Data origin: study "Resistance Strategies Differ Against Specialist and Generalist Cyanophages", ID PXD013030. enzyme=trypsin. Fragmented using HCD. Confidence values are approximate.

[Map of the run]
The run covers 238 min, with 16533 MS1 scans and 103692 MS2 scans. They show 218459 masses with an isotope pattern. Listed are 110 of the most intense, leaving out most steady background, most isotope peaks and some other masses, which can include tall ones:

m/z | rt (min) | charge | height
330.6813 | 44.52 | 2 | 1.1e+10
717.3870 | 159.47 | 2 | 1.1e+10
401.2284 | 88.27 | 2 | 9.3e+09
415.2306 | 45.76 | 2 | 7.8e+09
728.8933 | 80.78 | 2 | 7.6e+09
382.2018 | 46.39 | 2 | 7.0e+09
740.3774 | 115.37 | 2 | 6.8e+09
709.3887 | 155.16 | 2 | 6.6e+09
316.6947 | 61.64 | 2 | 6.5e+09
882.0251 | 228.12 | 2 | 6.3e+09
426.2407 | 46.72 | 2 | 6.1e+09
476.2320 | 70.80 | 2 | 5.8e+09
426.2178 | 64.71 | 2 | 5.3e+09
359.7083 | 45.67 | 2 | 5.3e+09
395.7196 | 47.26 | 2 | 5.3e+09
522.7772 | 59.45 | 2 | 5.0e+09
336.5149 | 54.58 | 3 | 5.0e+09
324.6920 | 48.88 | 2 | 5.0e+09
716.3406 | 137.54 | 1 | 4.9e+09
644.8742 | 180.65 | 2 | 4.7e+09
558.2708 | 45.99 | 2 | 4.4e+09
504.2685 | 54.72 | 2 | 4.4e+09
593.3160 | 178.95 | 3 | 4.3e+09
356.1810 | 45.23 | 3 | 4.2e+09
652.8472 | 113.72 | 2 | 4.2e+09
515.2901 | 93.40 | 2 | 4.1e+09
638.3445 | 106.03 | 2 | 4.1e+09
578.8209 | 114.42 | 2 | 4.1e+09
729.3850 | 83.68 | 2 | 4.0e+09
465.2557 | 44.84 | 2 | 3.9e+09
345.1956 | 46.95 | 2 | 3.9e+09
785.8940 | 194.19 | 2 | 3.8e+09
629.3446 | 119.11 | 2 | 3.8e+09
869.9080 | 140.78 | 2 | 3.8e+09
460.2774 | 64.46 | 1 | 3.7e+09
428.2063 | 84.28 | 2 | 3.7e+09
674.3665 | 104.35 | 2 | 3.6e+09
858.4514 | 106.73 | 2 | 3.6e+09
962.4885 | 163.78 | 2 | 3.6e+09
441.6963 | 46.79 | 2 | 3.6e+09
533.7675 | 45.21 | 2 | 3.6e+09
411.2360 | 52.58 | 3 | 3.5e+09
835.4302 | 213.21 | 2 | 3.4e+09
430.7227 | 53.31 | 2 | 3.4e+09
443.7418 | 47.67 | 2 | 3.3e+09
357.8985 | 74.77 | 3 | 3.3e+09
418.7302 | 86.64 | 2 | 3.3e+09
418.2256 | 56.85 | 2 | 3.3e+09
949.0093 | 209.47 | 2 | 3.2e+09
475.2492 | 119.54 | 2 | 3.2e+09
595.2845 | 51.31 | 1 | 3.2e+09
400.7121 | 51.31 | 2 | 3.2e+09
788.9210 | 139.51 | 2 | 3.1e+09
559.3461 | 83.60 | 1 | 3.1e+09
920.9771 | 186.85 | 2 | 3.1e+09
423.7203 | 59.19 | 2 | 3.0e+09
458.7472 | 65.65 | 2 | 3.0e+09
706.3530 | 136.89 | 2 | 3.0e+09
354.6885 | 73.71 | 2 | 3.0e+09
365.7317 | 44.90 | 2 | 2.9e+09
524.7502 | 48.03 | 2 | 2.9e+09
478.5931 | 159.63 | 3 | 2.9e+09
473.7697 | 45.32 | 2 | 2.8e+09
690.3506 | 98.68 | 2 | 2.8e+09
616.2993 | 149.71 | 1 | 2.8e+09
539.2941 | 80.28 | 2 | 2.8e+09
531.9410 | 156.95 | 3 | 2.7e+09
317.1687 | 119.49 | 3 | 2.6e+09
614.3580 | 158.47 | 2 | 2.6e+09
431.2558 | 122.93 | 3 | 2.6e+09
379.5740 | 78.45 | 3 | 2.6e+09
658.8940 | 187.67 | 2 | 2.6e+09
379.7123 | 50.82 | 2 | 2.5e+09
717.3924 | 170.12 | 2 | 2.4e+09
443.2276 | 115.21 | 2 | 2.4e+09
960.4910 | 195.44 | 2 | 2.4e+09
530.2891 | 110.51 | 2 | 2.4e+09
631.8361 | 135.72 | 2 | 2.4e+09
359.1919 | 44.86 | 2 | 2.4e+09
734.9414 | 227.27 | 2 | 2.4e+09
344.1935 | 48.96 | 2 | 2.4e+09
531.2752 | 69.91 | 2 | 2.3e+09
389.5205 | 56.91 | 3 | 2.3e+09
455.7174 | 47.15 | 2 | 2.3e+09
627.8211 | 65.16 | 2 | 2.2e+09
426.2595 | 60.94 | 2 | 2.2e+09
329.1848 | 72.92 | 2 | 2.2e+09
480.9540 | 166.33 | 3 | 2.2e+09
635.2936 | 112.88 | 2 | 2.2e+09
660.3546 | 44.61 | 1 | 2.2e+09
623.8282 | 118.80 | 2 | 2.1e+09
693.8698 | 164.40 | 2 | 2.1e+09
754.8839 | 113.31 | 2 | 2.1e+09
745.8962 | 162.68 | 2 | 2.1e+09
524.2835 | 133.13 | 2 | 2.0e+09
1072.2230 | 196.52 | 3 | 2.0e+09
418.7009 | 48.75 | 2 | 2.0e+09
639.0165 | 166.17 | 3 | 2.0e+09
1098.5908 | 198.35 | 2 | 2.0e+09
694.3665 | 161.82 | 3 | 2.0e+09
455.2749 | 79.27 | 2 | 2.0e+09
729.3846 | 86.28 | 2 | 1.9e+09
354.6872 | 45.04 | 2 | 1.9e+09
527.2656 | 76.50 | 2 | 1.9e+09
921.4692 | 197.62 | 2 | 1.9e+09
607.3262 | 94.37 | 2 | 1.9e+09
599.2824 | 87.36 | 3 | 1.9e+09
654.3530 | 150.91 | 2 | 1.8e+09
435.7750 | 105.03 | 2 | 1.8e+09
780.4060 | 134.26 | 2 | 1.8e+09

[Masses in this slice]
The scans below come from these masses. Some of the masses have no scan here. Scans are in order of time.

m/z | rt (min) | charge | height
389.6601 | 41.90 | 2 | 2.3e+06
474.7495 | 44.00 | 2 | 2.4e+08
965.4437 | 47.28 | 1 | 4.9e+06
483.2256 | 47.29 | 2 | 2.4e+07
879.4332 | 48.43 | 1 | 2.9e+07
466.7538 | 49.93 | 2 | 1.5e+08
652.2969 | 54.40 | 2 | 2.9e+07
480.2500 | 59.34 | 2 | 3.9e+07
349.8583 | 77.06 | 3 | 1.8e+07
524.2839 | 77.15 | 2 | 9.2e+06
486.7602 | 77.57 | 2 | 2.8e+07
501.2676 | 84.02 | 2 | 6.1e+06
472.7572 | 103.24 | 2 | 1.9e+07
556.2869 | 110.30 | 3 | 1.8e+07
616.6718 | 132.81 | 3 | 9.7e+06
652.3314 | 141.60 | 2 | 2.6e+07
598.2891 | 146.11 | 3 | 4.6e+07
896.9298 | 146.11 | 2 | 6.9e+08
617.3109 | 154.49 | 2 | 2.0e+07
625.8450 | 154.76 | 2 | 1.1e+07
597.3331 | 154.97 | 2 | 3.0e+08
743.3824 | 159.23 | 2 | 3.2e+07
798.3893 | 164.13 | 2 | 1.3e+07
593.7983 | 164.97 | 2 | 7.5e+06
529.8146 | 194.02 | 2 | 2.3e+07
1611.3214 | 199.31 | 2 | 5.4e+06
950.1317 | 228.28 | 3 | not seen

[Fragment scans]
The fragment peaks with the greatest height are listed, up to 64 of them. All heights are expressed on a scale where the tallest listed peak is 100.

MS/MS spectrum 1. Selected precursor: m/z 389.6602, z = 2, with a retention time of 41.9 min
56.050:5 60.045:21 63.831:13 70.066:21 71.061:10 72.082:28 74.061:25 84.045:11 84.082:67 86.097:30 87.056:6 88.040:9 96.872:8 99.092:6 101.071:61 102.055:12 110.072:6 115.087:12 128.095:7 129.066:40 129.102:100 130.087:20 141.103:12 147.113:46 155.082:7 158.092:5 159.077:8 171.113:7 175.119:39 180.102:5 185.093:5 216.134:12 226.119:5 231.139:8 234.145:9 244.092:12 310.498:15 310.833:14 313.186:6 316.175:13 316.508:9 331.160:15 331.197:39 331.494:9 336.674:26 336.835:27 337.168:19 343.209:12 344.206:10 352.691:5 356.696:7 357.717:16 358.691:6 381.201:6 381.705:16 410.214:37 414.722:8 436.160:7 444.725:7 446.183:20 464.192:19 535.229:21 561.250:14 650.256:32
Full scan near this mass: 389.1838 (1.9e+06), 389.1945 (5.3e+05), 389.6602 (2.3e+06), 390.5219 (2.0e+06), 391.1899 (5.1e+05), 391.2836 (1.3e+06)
Leading candidate: no peptide assigned

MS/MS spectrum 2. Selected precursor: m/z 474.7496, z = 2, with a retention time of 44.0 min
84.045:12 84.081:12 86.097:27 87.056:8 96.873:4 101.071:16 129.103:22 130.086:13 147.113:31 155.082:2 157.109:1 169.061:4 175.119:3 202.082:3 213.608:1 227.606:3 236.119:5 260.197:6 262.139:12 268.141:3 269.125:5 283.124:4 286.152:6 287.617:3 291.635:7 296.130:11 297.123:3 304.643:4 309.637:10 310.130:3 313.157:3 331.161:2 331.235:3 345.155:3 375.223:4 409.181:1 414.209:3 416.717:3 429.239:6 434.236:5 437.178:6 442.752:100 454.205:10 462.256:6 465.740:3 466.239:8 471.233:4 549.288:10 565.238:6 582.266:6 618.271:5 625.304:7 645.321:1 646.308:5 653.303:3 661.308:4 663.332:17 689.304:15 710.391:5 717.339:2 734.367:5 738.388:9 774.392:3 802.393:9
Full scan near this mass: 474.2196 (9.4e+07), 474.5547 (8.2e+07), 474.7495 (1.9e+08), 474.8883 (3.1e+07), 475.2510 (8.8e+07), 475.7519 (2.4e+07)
Leading candidate: RQEGM(+15.99)ALK (confidence 98%)
Assignments: E-H2O immonium 84.045 | K-NH3 immonium 84.081 | L/I immonium 86.097 | Q immonium 101.071 | y1-H2O+ 129.103 | y1-NH3+ 130.086 | y1+ 147.113 | b4-NH3++ 227.606 | b4++ 236.119 | y2+ 260.197 | b2-NH3+ 268.141 | b5++ 309.637 | y3+ 331.235 | b6++ 345.155 | b3+ 414.209 | precursor-CH4SO++ 442.752 | b4-NH3+ 454.205 | precursor-NH3++ 466.239 | b4+ 471.233 | b5+ 618.271 | b6-CH4SO+ 625.304 | a6+ 661.308 | b6+ 689.304 | b7-CH4SO+ 738.388 | a7+ 774.392 | b7+ 802.393

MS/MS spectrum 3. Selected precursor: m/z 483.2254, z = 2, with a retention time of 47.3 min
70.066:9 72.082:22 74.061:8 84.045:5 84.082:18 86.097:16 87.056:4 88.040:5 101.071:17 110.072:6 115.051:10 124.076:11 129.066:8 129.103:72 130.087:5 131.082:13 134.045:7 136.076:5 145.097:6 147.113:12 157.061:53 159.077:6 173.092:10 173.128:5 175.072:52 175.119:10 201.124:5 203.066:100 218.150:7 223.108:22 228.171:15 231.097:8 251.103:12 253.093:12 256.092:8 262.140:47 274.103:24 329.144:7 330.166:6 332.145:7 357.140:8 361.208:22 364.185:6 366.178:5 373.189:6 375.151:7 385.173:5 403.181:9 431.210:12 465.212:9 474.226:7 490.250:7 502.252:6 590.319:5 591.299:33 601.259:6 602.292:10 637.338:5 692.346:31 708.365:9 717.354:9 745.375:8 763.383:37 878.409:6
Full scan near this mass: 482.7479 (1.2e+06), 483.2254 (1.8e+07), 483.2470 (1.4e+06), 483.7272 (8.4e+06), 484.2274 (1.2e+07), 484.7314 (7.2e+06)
Leading candidate: SDATTEVKD (confidence 99%)
Assignments: V immonium 72.082 | T immonium 74.061 | E-H2O immonium 84.045 | K-NH3 immonium 84.082 | D immonium 88.040 | y1+ 134.045 | AT-CO internal 145.097 | AT internal 173.092 | a2+ 175.072 | b2+ 203.066 | VK internal 228.171 | TE internal 231.097 | b3-H2O+ 256.092 | y2+ 262.140 | b3+ 274.103 | TEV internal 330.166 | TTE internal 332.145 | b4-H2O+ 357.140 | y3+ 361.208 | y7-H2O++ 373.189 | b4+ 375.151 | ATTE internal 403.181 | TTEV internal 431.210 | y4+ 490.250 | y5+ 591.299 | y6+ 692.346 | y7-H2O+ 745.375 | y7+ 763.383 | y8+ 878.409

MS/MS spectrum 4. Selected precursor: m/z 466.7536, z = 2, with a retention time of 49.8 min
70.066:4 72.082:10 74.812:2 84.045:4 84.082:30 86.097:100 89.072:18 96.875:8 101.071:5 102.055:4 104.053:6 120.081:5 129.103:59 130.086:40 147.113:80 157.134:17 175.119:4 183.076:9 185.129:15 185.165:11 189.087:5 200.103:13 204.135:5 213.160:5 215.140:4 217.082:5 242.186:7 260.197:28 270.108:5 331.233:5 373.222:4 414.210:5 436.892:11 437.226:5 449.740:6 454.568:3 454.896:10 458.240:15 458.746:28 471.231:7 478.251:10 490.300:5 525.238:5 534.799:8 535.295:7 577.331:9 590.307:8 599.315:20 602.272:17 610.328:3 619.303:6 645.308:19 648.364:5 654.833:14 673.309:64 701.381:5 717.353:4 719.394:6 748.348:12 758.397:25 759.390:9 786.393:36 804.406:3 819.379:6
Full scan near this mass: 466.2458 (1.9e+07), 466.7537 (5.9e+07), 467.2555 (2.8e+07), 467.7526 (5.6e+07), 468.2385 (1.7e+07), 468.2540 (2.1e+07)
Compared with scan 2, the neutral mass is about 15.99 Da lighter. Recurring here: scan 2's b3+, b4+, y1+, y2+ and y3+. Moved by the same mass: scan 2's b5+ to 602.272, b6+ to 673.309, b7+ to 786.393.
Leading candidate: RQEGMALK (confidence 99%)
Assignments: E-H2O immonium 84.045 | K-NH3 immonium 84.082 | L/I immonium 86.097 | Q immonium 101.071 | E immonium 102.055 | M immonium 104.053 | y1-H2O+ 129.103 | y1-NH3+ 130.086 | y1+ 147.113 | AL-CO internal 157.134 | AL internal 185.129 | y2-H2O+ 242.186 | y2+ 260.197 | y3+ 331.233 | b3+ 414.210 | precursor-NH3++ 458.240 | b4+ 471.231 | b5+ 602.272 | b6+ 673.309 | a7+ 758.397 | b7+ 786.393

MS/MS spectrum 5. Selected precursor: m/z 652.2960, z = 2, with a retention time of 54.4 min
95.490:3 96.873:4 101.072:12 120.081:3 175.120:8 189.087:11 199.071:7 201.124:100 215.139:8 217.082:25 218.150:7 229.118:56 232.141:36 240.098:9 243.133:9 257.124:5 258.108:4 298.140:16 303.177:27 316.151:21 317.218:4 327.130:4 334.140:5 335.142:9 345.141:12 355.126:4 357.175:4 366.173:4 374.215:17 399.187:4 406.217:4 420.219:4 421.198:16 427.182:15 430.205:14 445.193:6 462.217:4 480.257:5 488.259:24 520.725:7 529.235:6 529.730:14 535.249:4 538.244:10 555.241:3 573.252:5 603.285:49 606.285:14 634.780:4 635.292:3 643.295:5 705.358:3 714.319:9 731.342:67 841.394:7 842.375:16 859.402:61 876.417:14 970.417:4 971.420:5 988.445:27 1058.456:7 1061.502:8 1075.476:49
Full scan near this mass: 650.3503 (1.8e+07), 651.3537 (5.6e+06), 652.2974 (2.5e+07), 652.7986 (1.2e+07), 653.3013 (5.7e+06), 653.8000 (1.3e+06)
Leading candidate: DLSEQQDNAAGR (confidence 99%)
Assignments: Q immonium 101.072 | y1+ 175.120 | SE-CO internal 189.087 | SE-H2O internal 199.071 | a2+ 201.124 | SE internal 217.082 | b2+ 229.118 | y2+ 232.141 | EQ-H2O internal 240.098 | QQ internal 257.124 | EQ internal 258.108 | b3-H2O+ 298.140 | y3+ 303.177 | b3+ 316.151 | SEQ-H2O internal 327.130 | SEQ internal 345.141 | y7++ 366.173 | y4+ 374.215 | y8-H2O++ 421.198 | b4-H2O+ 427.182 | y8++ 430.205 | b4+ 445.193 | y5+ 488.259 | y10-H2O++ 529.235 | y10-NH3++ 529.730 | y10++ 538.244 | b5-H2O+ 555.241 | b5+ 573.252 | y6+ 603.285 | precursor-H2O++ 643.295 | y7-NH3+ 714.319 | y7+ 731.342 | y8-H2O+ 841.394 | y8-NH3+ 842.375 | y8+ 859.402 | y9-NH3+ 971.420 | y9+ 988.445 | y10-NH3+ 1058.456 | y10+ 1075.476

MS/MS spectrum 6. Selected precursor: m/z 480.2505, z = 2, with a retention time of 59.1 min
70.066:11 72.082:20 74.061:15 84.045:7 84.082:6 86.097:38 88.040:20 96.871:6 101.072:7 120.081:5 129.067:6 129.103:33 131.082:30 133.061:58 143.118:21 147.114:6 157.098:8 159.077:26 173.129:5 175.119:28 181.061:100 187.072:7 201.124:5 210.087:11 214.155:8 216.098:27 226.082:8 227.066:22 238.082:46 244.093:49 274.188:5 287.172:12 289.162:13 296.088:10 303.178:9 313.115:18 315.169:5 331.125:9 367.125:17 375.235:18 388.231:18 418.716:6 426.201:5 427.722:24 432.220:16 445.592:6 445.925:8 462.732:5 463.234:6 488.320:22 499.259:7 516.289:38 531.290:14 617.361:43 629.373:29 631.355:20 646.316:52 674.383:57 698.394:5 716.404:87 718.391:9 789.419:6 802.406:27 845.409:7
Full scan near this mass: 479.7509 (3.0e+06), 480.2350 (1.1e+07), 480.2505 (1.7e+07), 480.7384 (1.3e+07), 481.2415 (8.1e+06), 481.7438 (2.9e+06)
Leading candidate: DQSLQVNR (confidence 99%)
Assignments: V immonium 72.082 | Q-NH3 immonium 84.045 | L/I immonium 86.097 | a1+ 88.040 | Q immonium 101.072 | y1+ 175.119 | a2+ 216.098 | b2-H2O+ 226.082 | b2-NH3+ 227.066 | b2+ 244.093 | y2+ 289.162 | b3-H2O+ 313.115 | b3+ 331.125 | y3+ 388.231 | b4-H2O+ 426.201 | y4-NH3+ 499.259 | y4+ 516.289 | y5+ 629.373 | y6-H2O+ 698.394 | y6+ 716.404
Another precursor seems to contribute: SAGVDVEAGR, 2+, precursor 480.74. Ions: b2+ 159.077 | y3+ 303.178 | b4+ 315.169 | y4+ 432.220 | y5+ 531.290 | y6+ 646.316 | y8+ 802.406

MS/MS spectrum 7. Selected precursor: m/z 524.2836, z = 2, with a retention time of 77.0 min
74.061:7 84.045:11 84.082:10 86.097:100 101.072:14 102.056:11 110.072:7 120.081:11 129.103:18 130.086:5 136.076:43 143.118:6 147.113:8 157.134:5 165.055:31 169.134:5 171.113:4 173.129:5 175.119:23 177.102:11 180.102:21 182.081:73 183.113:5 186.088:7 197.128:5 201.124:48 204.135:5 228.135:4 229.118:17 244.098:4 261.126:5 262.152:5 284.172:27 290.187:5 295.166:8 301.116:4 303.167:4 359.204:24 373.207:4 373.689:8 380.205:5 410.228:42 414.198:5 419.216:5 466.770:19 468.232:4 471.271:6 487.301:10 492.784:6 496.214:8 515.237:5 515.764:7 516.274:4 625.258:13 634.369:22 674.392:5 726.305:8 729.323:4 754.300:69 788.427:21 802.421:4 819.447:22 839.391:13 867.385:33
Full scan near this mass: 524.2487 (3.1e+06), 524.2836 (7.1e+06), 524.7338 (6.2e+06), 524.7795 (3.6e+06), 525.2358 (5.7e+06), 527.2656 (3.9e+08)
Leading candidate: DIGQFKPSR (confidence 99%)
Assignments: Q-NH3 immonium 84.045 | K-NH3 immonium 84.082 | L/I immonium 86.097 | Q immonium 101.072 | F immonium 120.081 | y1+ 175.119 | a2+ 201.124 | b2+ 229.118 | y2+ 262.152 | y3+ 359.204 | y6-NH3++ 373.207 | y7++ 410.228 | b4+ 414.198 | y8++ 466.770 | y4+ 487.301 | y5+ 634.369 | y7-NH3+ 802.421 | y7+ 819.447

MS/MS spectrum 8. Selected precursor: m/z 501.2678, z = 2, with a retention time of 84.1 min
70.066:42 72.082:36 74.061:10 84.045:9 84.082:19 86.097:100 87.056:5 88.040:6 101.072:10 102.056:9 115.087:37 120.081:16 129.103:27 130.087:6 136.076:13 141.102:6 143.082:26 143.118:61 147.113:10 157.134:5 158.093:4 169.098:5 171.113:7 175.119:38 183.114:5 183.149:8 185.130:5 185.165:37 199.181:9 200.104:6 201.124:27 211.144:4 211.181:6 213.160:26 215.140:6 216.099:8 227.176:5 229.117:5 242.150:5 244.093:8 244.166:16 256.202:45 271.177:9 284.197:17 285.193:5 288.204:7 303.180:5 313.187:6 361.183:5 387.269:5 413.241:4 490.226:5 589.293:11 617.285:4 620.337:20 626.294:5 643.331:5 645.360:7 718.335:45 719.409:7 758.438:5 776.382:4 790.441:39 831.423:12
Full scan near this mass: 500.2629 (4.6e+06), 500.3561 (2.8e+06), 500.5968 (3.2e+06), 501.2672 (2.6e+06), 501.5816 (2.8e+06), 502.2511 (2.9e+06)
Leading candidate: (+57.02)-LIEVEGER (confidence 85%)
Assignments: V immonium 72.082 | E-H2O immonium 84.045 | L/I immonium 86.097 | E immonium 102.056 | a1+ 143.118 | y1-NH3+ 158.093 | b1+ 171.113 | y1+ 175.119 | EV-CO internal 201.124 | EV internal 229.117 | a2+ 256.202 | b2+ 284.197 | y3+ 361.183 | b3+ 413.241 | y4+ 490.226 | y5+ 589.293 | y6+ 718.335 | y7+ 831.423

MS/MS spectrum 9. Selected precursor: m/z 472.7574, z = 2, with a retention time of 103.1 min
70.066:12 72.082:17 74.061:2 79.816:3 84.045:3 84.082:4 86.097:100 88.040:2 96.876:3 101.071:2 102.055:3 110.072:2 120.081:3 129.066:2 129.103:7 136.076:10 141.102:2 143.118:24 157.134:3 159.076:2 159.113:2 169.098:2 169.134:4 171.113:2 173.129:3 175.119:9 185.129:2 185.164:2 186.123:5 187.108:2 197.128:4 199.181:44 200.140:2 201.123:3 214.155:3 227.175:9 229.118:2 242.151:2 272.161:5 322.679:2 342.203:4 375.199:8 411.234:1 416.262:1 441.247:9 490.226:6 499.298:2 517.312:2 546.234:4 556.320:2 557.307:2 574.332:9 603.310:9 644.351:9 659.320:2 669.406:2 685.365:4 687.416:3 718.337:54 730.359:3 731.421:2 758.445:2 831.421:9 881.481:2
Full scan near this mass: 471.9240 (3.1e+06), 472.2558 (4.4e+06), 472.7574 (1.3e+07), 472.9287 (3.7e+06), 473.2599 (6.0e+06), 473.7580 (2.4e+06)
Against scan 8, the neutral mass is about 57.02 Da lighter. Recurring here: that scan's y1+, y4+, y6+ and y7+. Moved by the same mass: that scan's b2+ to 227.175.
Leading candidate: LIEVEGER (confidence 80%)
Assignments: V immonium 72.082 | E-H2O immonium 84.045 | L/I immonium 86.097 | E immonium 102.055 | y1+ 175.119 | a2+ 199.181 | EV-CO internal 201.123 | b2+ 227.175 | EV internal 229.118 | IEV internal 342.203 | y4+ 490.226 | y6+ 718.337 | y7+ 831.421
Another precursor seems to contribute: KEQC(+57.02)LALGTQLR, 3+, precursor 472.93. Ions: y3+ 416.262 | y4+ 517.312 | b4+ 546.234 | y5+ 574.332 | b5+ 659.320 | y6+ 687.416 | b6+ 730.359

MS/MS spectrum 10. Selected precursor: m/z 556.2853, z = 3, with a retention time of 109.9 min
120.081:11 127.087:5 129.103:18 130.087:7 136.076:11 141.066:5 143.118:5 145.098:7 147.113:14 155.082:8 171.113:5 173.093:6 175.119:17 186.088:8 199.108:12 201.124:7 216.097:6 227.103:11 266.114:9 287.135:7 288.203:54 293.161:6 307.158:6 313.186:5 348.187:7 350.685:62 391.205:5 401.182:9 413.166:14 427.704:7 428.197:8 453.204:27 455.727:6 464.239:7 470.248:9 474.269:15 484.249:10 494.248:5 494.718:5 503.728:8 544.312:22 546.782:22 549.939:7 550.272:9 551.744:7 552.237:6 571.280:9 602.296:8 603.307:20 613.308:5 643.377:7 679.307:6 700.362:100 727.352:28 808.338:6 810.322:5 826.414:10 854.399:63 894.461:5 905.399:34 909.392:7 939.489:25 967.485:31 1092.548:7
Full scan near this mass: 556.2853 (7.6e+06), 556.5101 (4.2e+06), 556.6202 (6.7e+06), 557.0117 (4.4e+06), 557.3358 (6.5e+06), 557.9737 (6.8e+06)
Leading candidate: LERGDEPGLPEADIR (confidence 99%)
Assignments: PG-CO internal 127.087 | GL-CO internal 143.118 | PG internal 155.082 | GL internal 171.113 | y1+ 175.119 | EP-CO internal 199.108 | EP internal 227.103 | y2+ 288.203 | y6++ 350.685 | PEAD internal 413.166 | b8++ 427.704 | y4+ 474.269 | b9++ 484.249 | b5+ 571.280 | y5+ 603.307 | y6+ 700.362 | b8+ 854.399 | a9+ 939.489 | b9+ 967.485

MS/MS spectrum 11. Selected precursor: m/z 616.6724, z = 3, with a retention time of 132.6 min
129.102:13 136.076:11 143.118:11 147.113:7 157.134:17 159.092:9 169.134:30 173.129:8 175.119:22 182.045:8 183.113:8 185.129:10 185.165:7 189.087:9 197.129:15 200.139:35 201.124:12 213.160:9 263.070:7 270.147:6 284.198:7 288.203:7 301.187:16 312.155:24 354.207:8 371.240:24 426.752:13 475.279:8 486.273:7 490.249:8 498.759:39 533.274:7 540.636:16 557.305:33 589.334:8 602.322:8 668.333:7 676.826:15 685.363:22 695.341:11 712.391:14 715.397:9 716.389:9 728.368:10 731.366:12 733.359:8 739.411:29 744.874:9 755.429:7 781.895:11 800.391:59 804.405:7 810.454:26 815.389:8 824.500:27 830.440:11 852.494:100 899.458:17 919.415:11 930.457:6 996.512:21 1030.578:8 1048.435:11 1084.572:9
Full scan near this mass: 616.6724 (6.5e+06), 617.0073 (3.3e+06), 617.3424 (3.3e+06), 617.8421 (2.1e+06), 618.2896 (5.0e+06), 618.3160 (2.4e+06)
Leading candidate: DTLRPVGLPVDQGEPVR (confidence 99%)
Assignments: PV-CO internal 169.134 | y1+ 175.119 | a2+ 189.087 | PV internal 197.129 | b3-H2O+ 312.155 | y3+ 371.240 | b8++ 426.752 | b9++ 475.279 | y9-NH3++ 490.249 | y9++ 498.759 | y5+ 557.305 | y6-NH3+ 668.333 | y6+ 685.363 | b7+ 739.411 | y7+ 800.391 | a8+ 824.500 | b8+ 852.494 | y8+ 899.458 | y9+ 996.512

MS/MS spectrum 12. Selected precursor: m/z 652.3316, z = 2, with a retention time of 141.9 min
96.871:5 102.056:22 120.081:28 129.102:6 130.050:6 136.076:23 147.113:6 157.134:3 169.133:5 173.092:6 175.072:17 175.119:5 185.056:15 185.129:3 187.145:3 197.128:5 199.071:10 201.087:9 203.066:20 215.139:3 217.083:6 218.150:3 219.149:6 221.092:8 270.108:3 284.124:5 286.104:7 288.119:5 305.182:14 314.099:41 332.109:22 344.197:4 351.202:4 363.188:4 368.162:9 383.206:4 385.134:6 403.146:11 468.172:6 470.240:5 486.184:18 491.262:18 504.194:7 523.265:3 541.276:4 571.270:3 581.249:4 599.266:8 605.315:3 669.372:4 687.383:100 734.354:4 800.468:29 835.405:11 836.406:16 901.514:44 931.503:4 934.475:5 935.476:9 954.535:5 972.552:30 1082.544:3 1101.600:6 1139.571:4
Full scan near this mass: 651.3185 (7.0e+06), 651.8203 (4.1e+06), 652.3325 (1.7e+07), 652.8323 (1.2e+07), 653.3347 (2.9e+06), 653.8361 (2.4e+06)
Leading candidate: DSEATLPVWSAK (confidence 99%)
Assignments: E immonium 102.056 | y1-H2O+ 129.102 | y1+ 147.113 | PV-CO internal 169.133 | AT internal 173.092 | a2+ 175.072 | b2-H2O+ 185.056 | TL-CO internal 187.145 | PV internal 197.128 | SE-H2O internal 199.071 | EA internal 201.087 | b2+ 203.066 | TL internal 215.139 | SE internal 217.083 | y2+ 218.150 | SEA-H2O internal 270.108 | SEA internal 288.119 | y3+ 305.182 | b3-H2O+ 314.099 | b3+ 332.109 | y6++ 344.197 | PVW internal 383.206 | b4-H2O+ 385.134 | b4+ 403.146 | PVWS internal 470.240 | b5-H2O+ 486.184 | y4+ 491.262 | b5+ 504.194 | PVWSA internal 541.276 | b6-H2O+ 599.266 | y6-H2O+ 669.372 | y6+ 687.383 | y7+ 800.468 | y8+ 901.514 | y9-H2O+ 954.535 | y9+ 972.552 | y10+ 1101.600

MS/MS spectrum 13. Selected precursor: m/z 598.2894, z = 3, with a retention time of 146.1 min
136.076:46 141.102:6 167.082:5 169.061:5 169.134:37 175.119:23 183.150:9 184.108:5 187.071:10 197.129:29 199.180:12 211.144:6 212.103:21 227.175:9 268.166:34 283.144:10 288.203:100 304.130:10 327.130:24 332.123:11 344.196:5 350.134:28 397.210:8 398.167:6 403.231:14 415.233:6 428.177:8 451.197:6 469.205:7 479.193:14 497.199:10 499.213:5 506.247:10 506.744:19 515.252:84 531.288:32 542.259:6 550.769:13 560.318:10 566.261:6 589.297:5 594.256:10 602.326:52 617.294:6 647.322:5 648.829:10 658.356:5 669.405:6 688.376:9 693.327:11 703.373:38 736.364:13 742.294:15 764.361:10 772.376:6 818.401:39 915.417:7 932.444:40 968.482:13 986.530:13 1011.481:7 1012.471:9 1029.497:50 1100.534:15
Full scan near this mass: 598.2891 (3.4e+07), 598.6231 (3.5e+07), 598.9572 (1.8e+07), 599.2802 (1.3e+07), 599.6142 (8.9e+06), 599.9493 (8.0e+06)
Leading candidate: EGYFPVAPNDTAQDIR (confidence 99%)
Assignments: Y immonium 136.076 | b2-H2O+ 169.061 | PV-CO internal 169.134 | y1+ 175.119 | PN-CO internal 184.108 | b2+ 187.071 | PV internal 197.129 | PN internal 212.103 | PVA internal 268.166 | y2+ 288.203 | PND internal 327.130 | b3-H2O+ 332.123 | FPV internal 344.196 | b3+ 350.134 | APND internal 398.167 | y3+ 403.231 | FPVA internal 415.233 | PNDT internal 428.177 | a4+ 469.205 | b4-H2O+ 479.193 | b4+ 497.199 | PNDTA internal 499.213 | y9-H2O++ 506.247 | y9-NH3++ 506.744 | y9++ 515.252 | y4+ 531.288 | y10-NH3++ 542.259 | y10++ 550.769 | a5+ 566.261 | b5+ 594.256 | y5+ 602.326 | y12++ 648.829 | b6+ 693.327 | y6+ 703.373 | a7+ 736.364 | b7+ 764.361 | y7+ 818.401 | y8-NH3+ 915.417 | y8+ 932.444 | y9-H2O+ 1011.481 | y9-NH3+ 1012.471 | y9+ 1029.497 | y10+ 1100.534

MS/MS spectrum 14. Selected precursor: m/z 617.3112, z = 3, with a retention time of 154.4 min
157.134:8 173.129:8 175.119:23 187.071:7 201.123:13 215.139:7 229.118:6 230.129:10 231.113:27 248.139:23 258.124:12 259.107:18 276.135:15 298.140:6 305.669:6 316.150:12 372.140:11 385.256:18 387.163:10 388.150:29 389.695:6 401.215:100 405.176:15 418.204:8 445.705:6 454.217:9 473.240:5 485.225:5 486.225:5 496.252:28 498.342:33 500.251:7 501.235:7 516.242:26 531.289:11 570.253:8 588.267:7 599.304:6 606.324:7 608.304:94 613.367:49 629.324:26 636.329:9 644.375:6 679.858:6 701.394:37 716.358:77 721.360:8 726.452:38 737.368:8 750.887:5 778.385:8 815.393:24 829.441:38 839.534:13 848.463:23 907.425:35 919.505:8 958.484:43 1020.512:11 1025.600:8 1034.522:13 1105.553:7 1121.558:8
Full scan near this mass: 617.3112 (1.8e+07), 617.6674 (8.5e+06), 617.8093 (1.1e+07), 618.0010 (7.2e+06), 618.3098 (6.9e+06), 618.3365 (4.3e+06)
Leading candidate: no reliable match

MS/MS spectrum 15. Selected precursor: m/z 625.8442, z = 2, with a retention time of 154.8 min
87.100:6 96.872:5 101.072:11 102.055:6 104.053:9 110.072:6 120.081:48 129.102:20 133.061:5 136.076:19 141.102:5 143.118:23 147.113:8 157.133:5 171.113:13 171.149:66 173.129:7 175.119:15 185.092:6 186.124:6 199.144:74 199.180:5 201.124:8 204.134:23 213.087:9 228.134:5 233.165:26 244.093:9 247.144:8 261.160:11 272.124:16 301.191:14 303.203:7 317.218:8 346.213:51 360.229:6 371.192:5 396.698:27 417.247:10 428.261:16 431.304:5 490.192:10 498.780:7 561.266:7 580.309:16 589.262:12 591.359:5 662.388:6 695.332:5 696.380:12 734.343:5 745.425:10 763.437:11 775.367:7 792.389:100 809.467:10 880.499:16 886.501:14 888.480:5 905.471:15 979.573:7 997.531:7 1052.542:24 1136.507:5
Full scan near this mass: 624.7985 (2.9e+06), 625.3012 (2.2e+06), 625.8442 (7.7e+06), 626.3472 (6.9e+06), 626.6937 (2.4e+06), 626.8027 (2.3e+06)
Leading candidate: none found

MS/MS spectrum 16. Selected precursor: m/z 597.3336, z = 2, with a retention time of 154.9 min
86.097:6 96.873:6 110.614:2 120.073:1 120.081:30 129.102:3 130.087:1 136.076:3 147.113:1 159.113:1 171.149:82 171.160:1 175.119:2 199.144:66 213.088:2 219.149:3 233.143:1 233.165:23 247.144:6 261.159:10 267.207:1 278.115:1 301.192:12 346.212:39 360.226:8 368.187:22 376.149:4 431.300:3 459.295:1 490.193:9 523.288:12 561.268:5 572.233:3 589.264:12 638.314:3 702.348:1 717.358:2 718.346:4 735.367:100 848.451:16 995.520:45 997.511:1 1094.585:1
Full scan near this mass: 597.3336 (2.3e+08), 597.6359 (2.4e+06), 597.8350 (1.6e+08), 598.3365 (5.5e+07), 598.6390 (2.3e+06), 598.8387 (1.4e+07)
Leading candidate: VVFLPDYNVK (confidence 99%)
Assignments: L/I immonium 86.097 | F immonium 120.081 | y1-H2O+ 129.102 | y1-NH3+ 130.087 | Y immonium 136.076 | y1+ 147.113 | a2+ 171.149 | b2+ 199.144 | PD internal 213.088 | VF-CO internal 219.149 | FL-CO internal 233.165 | VF internal 247.144 | FL internal 261.159 | YN internal 278.115 | b3+ 346.212 | y3+ 360.226 | y6++ 368.187 | PDY internal 376.149 | a4+ 431.300 | b4+ 459.295 | PDYN internal 490.193 | y4+ 523.288 | PDYNV internal 589.264 | y5+ 638.314 | y6-H2O+ 717.358 | y6-NH3+ 718.346 | y6+ 735.367 | y7+ 848.451 | y8+ 995.520 | y9+ 1094.585

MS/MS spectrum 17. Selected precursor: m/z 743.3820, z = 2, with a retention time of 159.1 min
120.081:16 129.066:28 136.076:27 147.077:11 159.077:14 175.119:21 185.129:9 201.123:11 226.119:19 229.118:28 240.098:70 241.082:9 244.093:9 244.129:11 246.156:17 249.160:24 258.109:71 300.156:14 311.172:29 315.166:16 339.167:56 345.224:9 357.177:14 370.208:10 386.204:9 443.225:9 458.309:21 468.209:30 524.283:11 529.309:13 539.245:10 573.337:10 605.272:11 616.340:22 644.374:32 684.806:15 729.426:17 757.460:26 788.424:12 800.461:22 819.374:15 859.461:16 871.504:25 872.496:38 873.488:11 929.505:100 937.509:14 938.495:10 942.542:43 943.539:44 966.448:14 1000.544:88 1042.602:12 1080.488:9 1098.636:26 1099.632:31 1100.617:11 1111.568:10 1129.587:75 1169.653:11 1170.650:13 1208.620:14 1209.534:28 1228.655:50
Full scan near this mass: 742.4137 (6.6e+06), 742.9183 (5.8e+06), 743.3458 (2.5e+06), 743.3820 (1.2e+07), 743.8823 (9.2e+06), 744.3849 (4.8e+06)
Leading candidate: EQVEAGDIADLVAR (confidence 99%)
Assignments: AG internal 129.066 | y1+ 175.119 | IA internal 185.129 | VE-CO internal 201.123 | VE internal 229.118 | b2-H2O+ 240.098 | b2-NH3+ 241.082 | AGD internal 244.093 | y2+ 246.156 | b2+ 258.109 | VEA internal 300.156 | b3-H2O+ 339.167 | y3+ 345.224 | b3+ 357.177 | y4+ 458.309 | b4-H2O+ 468.209 | b5-H2O+ 539.245 | y5+ 573.337 | y6+ 644.374 | y7+ 757.460 | y9+ 929.505 | y10+ 1000.544 | y11-H2O+ 1111.568 | y11+ 1129.587 | y12+ 1228.655
Another precursor seems to contribute: ATAAAGVAAALSPLSGR, 2+, precursor 742.41. Ions: b3+ 244.129 | b4+ 315.166 | b5+ 386.204 | b6+ 443.225 | y5+ 529.309 | y6+ 616.340 | y7+ 729.426 | y8+ 800.461 | y9+ 871.504 | y10+ 942.542

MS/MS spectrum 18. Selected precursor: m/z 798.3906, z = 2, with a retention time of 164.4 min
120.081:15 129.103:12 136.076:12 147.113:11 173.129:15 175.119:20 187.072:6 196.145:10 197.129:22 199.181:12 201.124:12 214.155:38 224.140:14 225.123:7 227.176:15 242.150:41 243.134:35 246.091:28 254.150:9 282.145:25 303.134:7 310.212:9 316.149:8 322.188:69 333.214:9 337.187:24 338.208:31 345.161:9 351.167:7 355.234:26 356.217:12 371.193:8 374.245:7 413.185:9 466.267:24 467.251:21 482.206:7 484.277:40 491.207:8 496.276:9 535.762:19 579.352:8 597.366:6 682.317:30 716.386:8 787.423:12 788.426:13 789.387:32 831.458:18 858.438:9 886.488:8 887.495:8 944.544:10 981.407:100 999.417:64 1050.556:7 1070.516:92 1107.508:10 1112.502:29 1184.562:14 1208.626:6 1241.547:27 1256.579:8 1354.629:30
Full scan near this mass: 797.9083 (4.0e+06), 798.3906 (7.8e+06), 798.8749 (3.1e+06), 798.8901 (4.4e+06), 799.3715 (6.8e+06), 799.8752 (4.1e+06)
Leading candidate: QLLEIW(+15.99)DSSADFR (confidence 75%)
Assignments: F immonium 120.081 | y1+ 175.119 | AD internal 187.072 | LL-CO internal 199.181 | a2+ 214.155 | b2-H2O+ 224.140 | b2-NH3+ 225.123 | LL internal 227.176 | b2+ 242.150 | LE internal 243.134 | y2+ 322.188 | b3-NH3+ 338.208 | b3+ 355.234 | LLE internal 356.217 | b4-H2O+ 466.267 | b4-NH3+ 467.251 | b4+ 484.277 | y8-H2O++ 491.207 | b5-H2O+ 579.352 | b5+ 597.366 | y6+ 682.317 | precursor-H2O++ 789.387 | y8-H2O+ 981.407 | y8+ 999.417 | b9-H2O+ 1070.516 | y9+ 1112.502 | y10+ 1241.547 | b11-H2O+ 1256.579 | y11+ 1354.629

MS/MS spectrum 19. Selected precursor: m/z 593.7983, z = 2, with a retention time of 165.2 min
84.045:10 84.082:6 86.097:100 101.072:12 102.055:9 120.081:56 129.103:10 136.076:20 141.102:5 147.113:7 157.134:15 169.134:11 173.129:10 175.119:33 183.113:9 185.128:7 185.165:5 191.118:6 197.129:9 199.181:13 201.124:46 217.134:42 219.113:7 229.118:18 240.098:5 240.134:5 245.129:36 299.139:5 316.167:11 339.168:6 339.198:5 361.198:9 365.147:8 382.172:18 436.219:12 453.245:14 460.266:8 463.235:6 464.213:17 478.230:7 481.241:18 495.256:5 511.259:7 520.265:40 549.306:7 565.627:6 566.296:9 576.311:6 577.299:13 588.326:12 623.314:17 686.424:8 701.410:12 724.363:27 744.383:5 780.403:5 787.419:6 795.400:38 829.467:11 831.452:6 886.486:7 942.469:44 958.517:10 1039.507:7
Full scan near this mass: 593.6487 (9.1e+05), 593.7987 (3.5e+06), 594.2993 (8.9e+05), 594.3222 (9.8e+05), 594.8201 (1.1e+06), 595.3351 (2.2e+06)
Leading candidate: FPFATGYLDR (confidence 99%)
Assignments: L/I immonium 86.097 | F immonium 120.081 | Y immonium 136.076 | y1+ 175.119 | FA-CO internal 191.118 | a2+ 217.134 | FA internal 219.113 | b2+ 245.129 | PFA internal 316.167 | b4+ 463.235 | y9-H2O++ 511.259 | y9++ 520.265 | y4+ 566.296 | y5+ 623.314 | y6+ 724.363 | y7+ 795.400 | y8+ 942.469
Another precursor seems to contribute: DLEQLQVWR, 2+, precursor 593.81. Ions: b2+ 229.118 | y2+ 361.198 | y3+ 460.266 | y4+ 588.326 | y5+ 701.410 | y6+ 829.467 | y7+ 958.517

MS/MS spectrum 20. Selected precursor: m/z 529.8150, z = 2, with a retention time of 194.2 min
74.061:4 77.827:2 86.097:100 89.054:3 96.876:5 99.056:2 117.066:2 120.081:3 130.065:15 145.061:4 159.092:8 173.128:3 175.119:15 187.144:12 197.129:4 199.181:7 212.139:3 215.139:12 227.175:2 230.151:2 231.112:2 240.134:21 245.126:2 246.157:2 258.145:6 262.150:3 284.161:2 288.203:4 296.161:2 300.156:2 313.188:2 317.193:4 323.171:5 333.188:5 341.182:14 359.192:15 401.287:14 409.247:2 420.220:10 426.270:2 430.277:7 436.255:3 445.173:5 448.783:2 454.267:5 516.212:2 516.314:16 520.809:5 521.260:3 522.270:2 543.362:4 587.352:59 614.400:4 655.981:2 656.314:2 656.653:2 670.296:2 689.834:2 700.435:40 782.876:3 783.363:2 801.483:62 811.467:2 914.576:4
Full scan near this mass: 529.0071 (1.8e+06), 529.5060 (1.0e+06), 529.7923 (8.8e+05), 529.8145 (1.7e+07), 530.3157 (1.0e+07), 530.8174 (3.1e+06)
Leading candidate: GSITLADLLR (confidence 99%)
Assignments: T immonium 74.061 | L/I immonium 86.097 | a2+ 117.066 | b2+ 145.061 | y1+ 175.119 | IT-CO internal 187.144 | IT-H2O internal 197.129 | LL-CO internal 199.181 | IT internal 215.139 | LL internal 227.175 | a3+ 230.151 | b3-H2O+ 240.134 | b3+ 258.145 | y2+ 288.203 | LAD internal 300.156 | b4-H2O+ 341.182 | b4+ 359.192 | y3+ 401.287 | y8-H2O++ 448.783 | b5-H2O+ 454.267 | y4+ 516.314 | precursor-H2O++ 520.809 | y5+ 587.352 | y6+ 700.435 | y7+ 801.483 | y8+ 914.576

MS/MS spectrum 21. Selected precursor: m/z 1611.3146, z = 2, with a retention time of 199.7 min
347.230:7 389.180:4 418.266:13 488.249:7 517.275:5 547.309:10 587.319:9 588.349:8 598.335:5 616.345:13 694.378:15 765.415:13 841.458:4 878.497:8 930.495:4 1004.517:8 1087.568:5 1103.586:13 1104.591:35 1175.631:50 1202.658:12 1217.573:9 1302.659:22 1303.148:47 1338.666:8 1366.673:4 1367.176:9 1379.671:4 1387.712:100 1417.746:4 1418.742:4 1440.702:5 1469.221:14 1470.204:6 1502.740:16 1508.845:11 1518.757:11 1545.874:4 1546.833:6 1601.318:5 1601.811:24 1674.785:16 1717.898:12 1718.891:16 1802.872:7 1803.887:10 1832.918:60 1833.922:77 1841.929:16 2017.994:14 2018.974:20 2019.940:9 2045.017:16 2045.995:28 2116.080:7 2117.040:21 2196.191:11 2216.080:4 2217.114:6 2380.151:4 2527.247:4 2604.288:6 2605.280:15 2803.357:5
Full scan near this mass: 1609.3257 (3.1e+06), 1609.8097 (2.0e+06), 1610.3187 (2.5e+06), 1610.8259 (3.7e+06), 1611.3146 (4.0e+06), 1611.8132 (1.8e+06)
Leading candidate: LAVGFGAPQYVVSQ(+0.98)KGDDPDAPELAFEASLK via the M+1 peak (confidence 90%)
Assignments: y3+ 347.230 | PQY internal 389.180 | y4+ 418.266 | PQYV internal 488.249 | y5+ 547.309 | PQYVV internal 587.319 | a7+ 588.349 | b7-H2O+ 598.335 | b7+ 616.345 | y6+ 694.378 | y7+ 765.415 | b9+ 841.458 | y8+ 878.497 | b10+ 1004.517 | y10-NH3+ 1087.568 | b11+ 1103.586 | y10+ 1104.591 | y11+ 1175.631 | b12+ 1202.658 | y24++ 1303.148 | y25++ 1338.666 | y26++ 1367.176 | y13+ 1387.712 | b14+ 1418.742 | y27++ 1440.702 | y28++ 1469.221 | y14+ 1502.740 | y29++ 1518.757 | b15+ 1546.833 | precursor-H2O++ 1601.811 | y16+ 1674.785 | b17+ 1718.891 | y17+ 1802.872 | y17+ iso1 1803.887 | b18+ 1833.922 | a20+ 2017.994 | y19+ 2018.974 | b20+ 2045.995 | b21+ 2117.040 | y21+ 2217.114 | y22+ 2380.151 | b25+ 2527.247 | y24+ 2605.280 | b27+ 2803.357

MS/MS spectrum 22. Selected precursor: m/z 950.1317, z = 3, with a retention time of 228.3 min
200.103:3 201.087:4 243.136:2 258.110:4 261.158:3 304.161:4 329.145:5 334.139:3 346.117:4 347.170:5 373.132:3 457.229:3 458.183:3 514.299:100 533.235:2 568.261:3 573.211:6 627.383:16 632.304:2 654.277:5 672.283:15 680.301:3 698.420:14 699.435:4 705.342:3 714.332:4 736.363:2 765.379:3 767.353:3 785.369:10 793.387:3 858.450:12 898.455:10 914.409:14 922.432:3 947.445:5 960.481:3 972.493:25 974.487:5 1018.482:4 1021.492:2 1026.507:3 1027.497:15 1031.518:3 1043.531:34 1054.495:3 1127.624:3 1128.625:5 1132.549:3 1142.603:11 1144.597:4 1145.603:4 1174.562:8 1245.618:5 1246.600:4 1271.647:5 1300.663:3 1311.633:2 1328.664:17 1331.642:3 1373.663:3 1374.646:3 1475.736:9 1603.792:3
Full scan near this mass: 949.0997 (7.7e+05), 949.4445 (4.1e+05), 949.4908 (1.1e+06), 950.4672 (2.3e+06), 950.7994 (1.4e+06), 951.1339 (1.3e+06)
Leading candidate: AEQEDVIELFAQFGEVANC(+57.02)ALPLER (confidence 99%)
Assignments: AQ internal 200.103 | b2+ 201.087 | IE internal 243.136 | EQ internal 258.110 | LF internal 261.158 | y2+ 304.161 | b3+ 329.145 | FGE internal 334.139 | ANC(+57.02) internal 346.117 | FAQ internal 347.170 | QED internal 373.132 | EDVI internal 457.229 | y4+ 514.299 | b5+ 573.211 | y5+ 627.383 | b6-H2O+ 654.277 | b6+ 672.283 | y6+ 698.420 | b7-H2O+ 767.353 | b7+ 785.369 | y14-H2O++ 793.387 | y7+ 858.450 | b8+ 914.409 | y8+ 972.493 | y9-NH3+ 1026.507 | b9+ 1027.497 | y9+ 1043.531 | y10+ 1142.603 | b10+ 1174.562 | y11+ 1271.647 | y12-NH3+ 1311.633 | y12+ 1328.664 | b12+ 1373.663 | y13+ 1475.736 | y14+ 1603.792

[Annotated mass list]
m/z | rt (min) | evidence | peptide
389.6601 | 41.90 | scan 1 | no label
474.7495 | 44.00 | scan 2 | RQEGM(+15.99)ALK
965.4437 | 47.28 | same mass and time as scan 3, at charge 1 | SDATTEVKD
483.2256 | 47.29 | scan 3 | SDATTEVKD
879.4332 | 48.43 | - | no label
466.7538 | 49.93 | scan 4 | RQEGMALK
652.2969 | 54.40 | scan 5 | DLSEQQDNAAGR
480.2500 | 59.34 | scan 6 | DQSLQVNR
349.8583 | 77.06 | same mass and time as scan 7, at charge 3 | DIGQFKPSR
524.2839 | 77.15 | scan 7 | DIGQFKPSR
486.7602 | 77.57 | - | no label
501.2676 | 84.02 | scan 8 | (+57.02)-LIEVEGER
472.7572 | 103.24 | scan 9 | LIEVEGER (uncertain)
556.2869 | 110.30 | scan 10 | LERGDEPGLPEADIR
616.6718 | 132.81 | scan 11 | DTLRPVGLPVDQGEPVR
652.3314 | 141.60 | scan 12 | DSEATLPVWSAK
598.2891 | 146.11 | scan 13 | EGYFPVAPNDTAQDIR
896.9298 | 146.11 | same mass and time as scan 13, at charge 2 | EGYFPVAPNDTAQDIR
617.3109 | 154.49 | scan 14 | no label
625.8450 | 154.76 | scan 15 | no label
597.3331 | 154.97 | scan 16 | VVFLPDYNVK
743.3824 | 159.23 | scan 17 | EQVEAGDIADLVAR
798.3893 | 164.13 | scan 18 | QLLEIW(+15.99)DSSADFR (uncertain)
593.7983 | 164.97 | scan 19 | FPFATGYLDR
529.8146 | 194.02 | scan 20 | GSITLADLLR
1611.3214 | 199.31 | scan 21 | LAVGFGAPQYVVSQ(+0.98)KGDDPDAPELAFEASLK via the M+1 peak
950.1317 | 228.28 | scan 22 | AEQEDVIELFAQFGEVANC(+57.02)ALPLER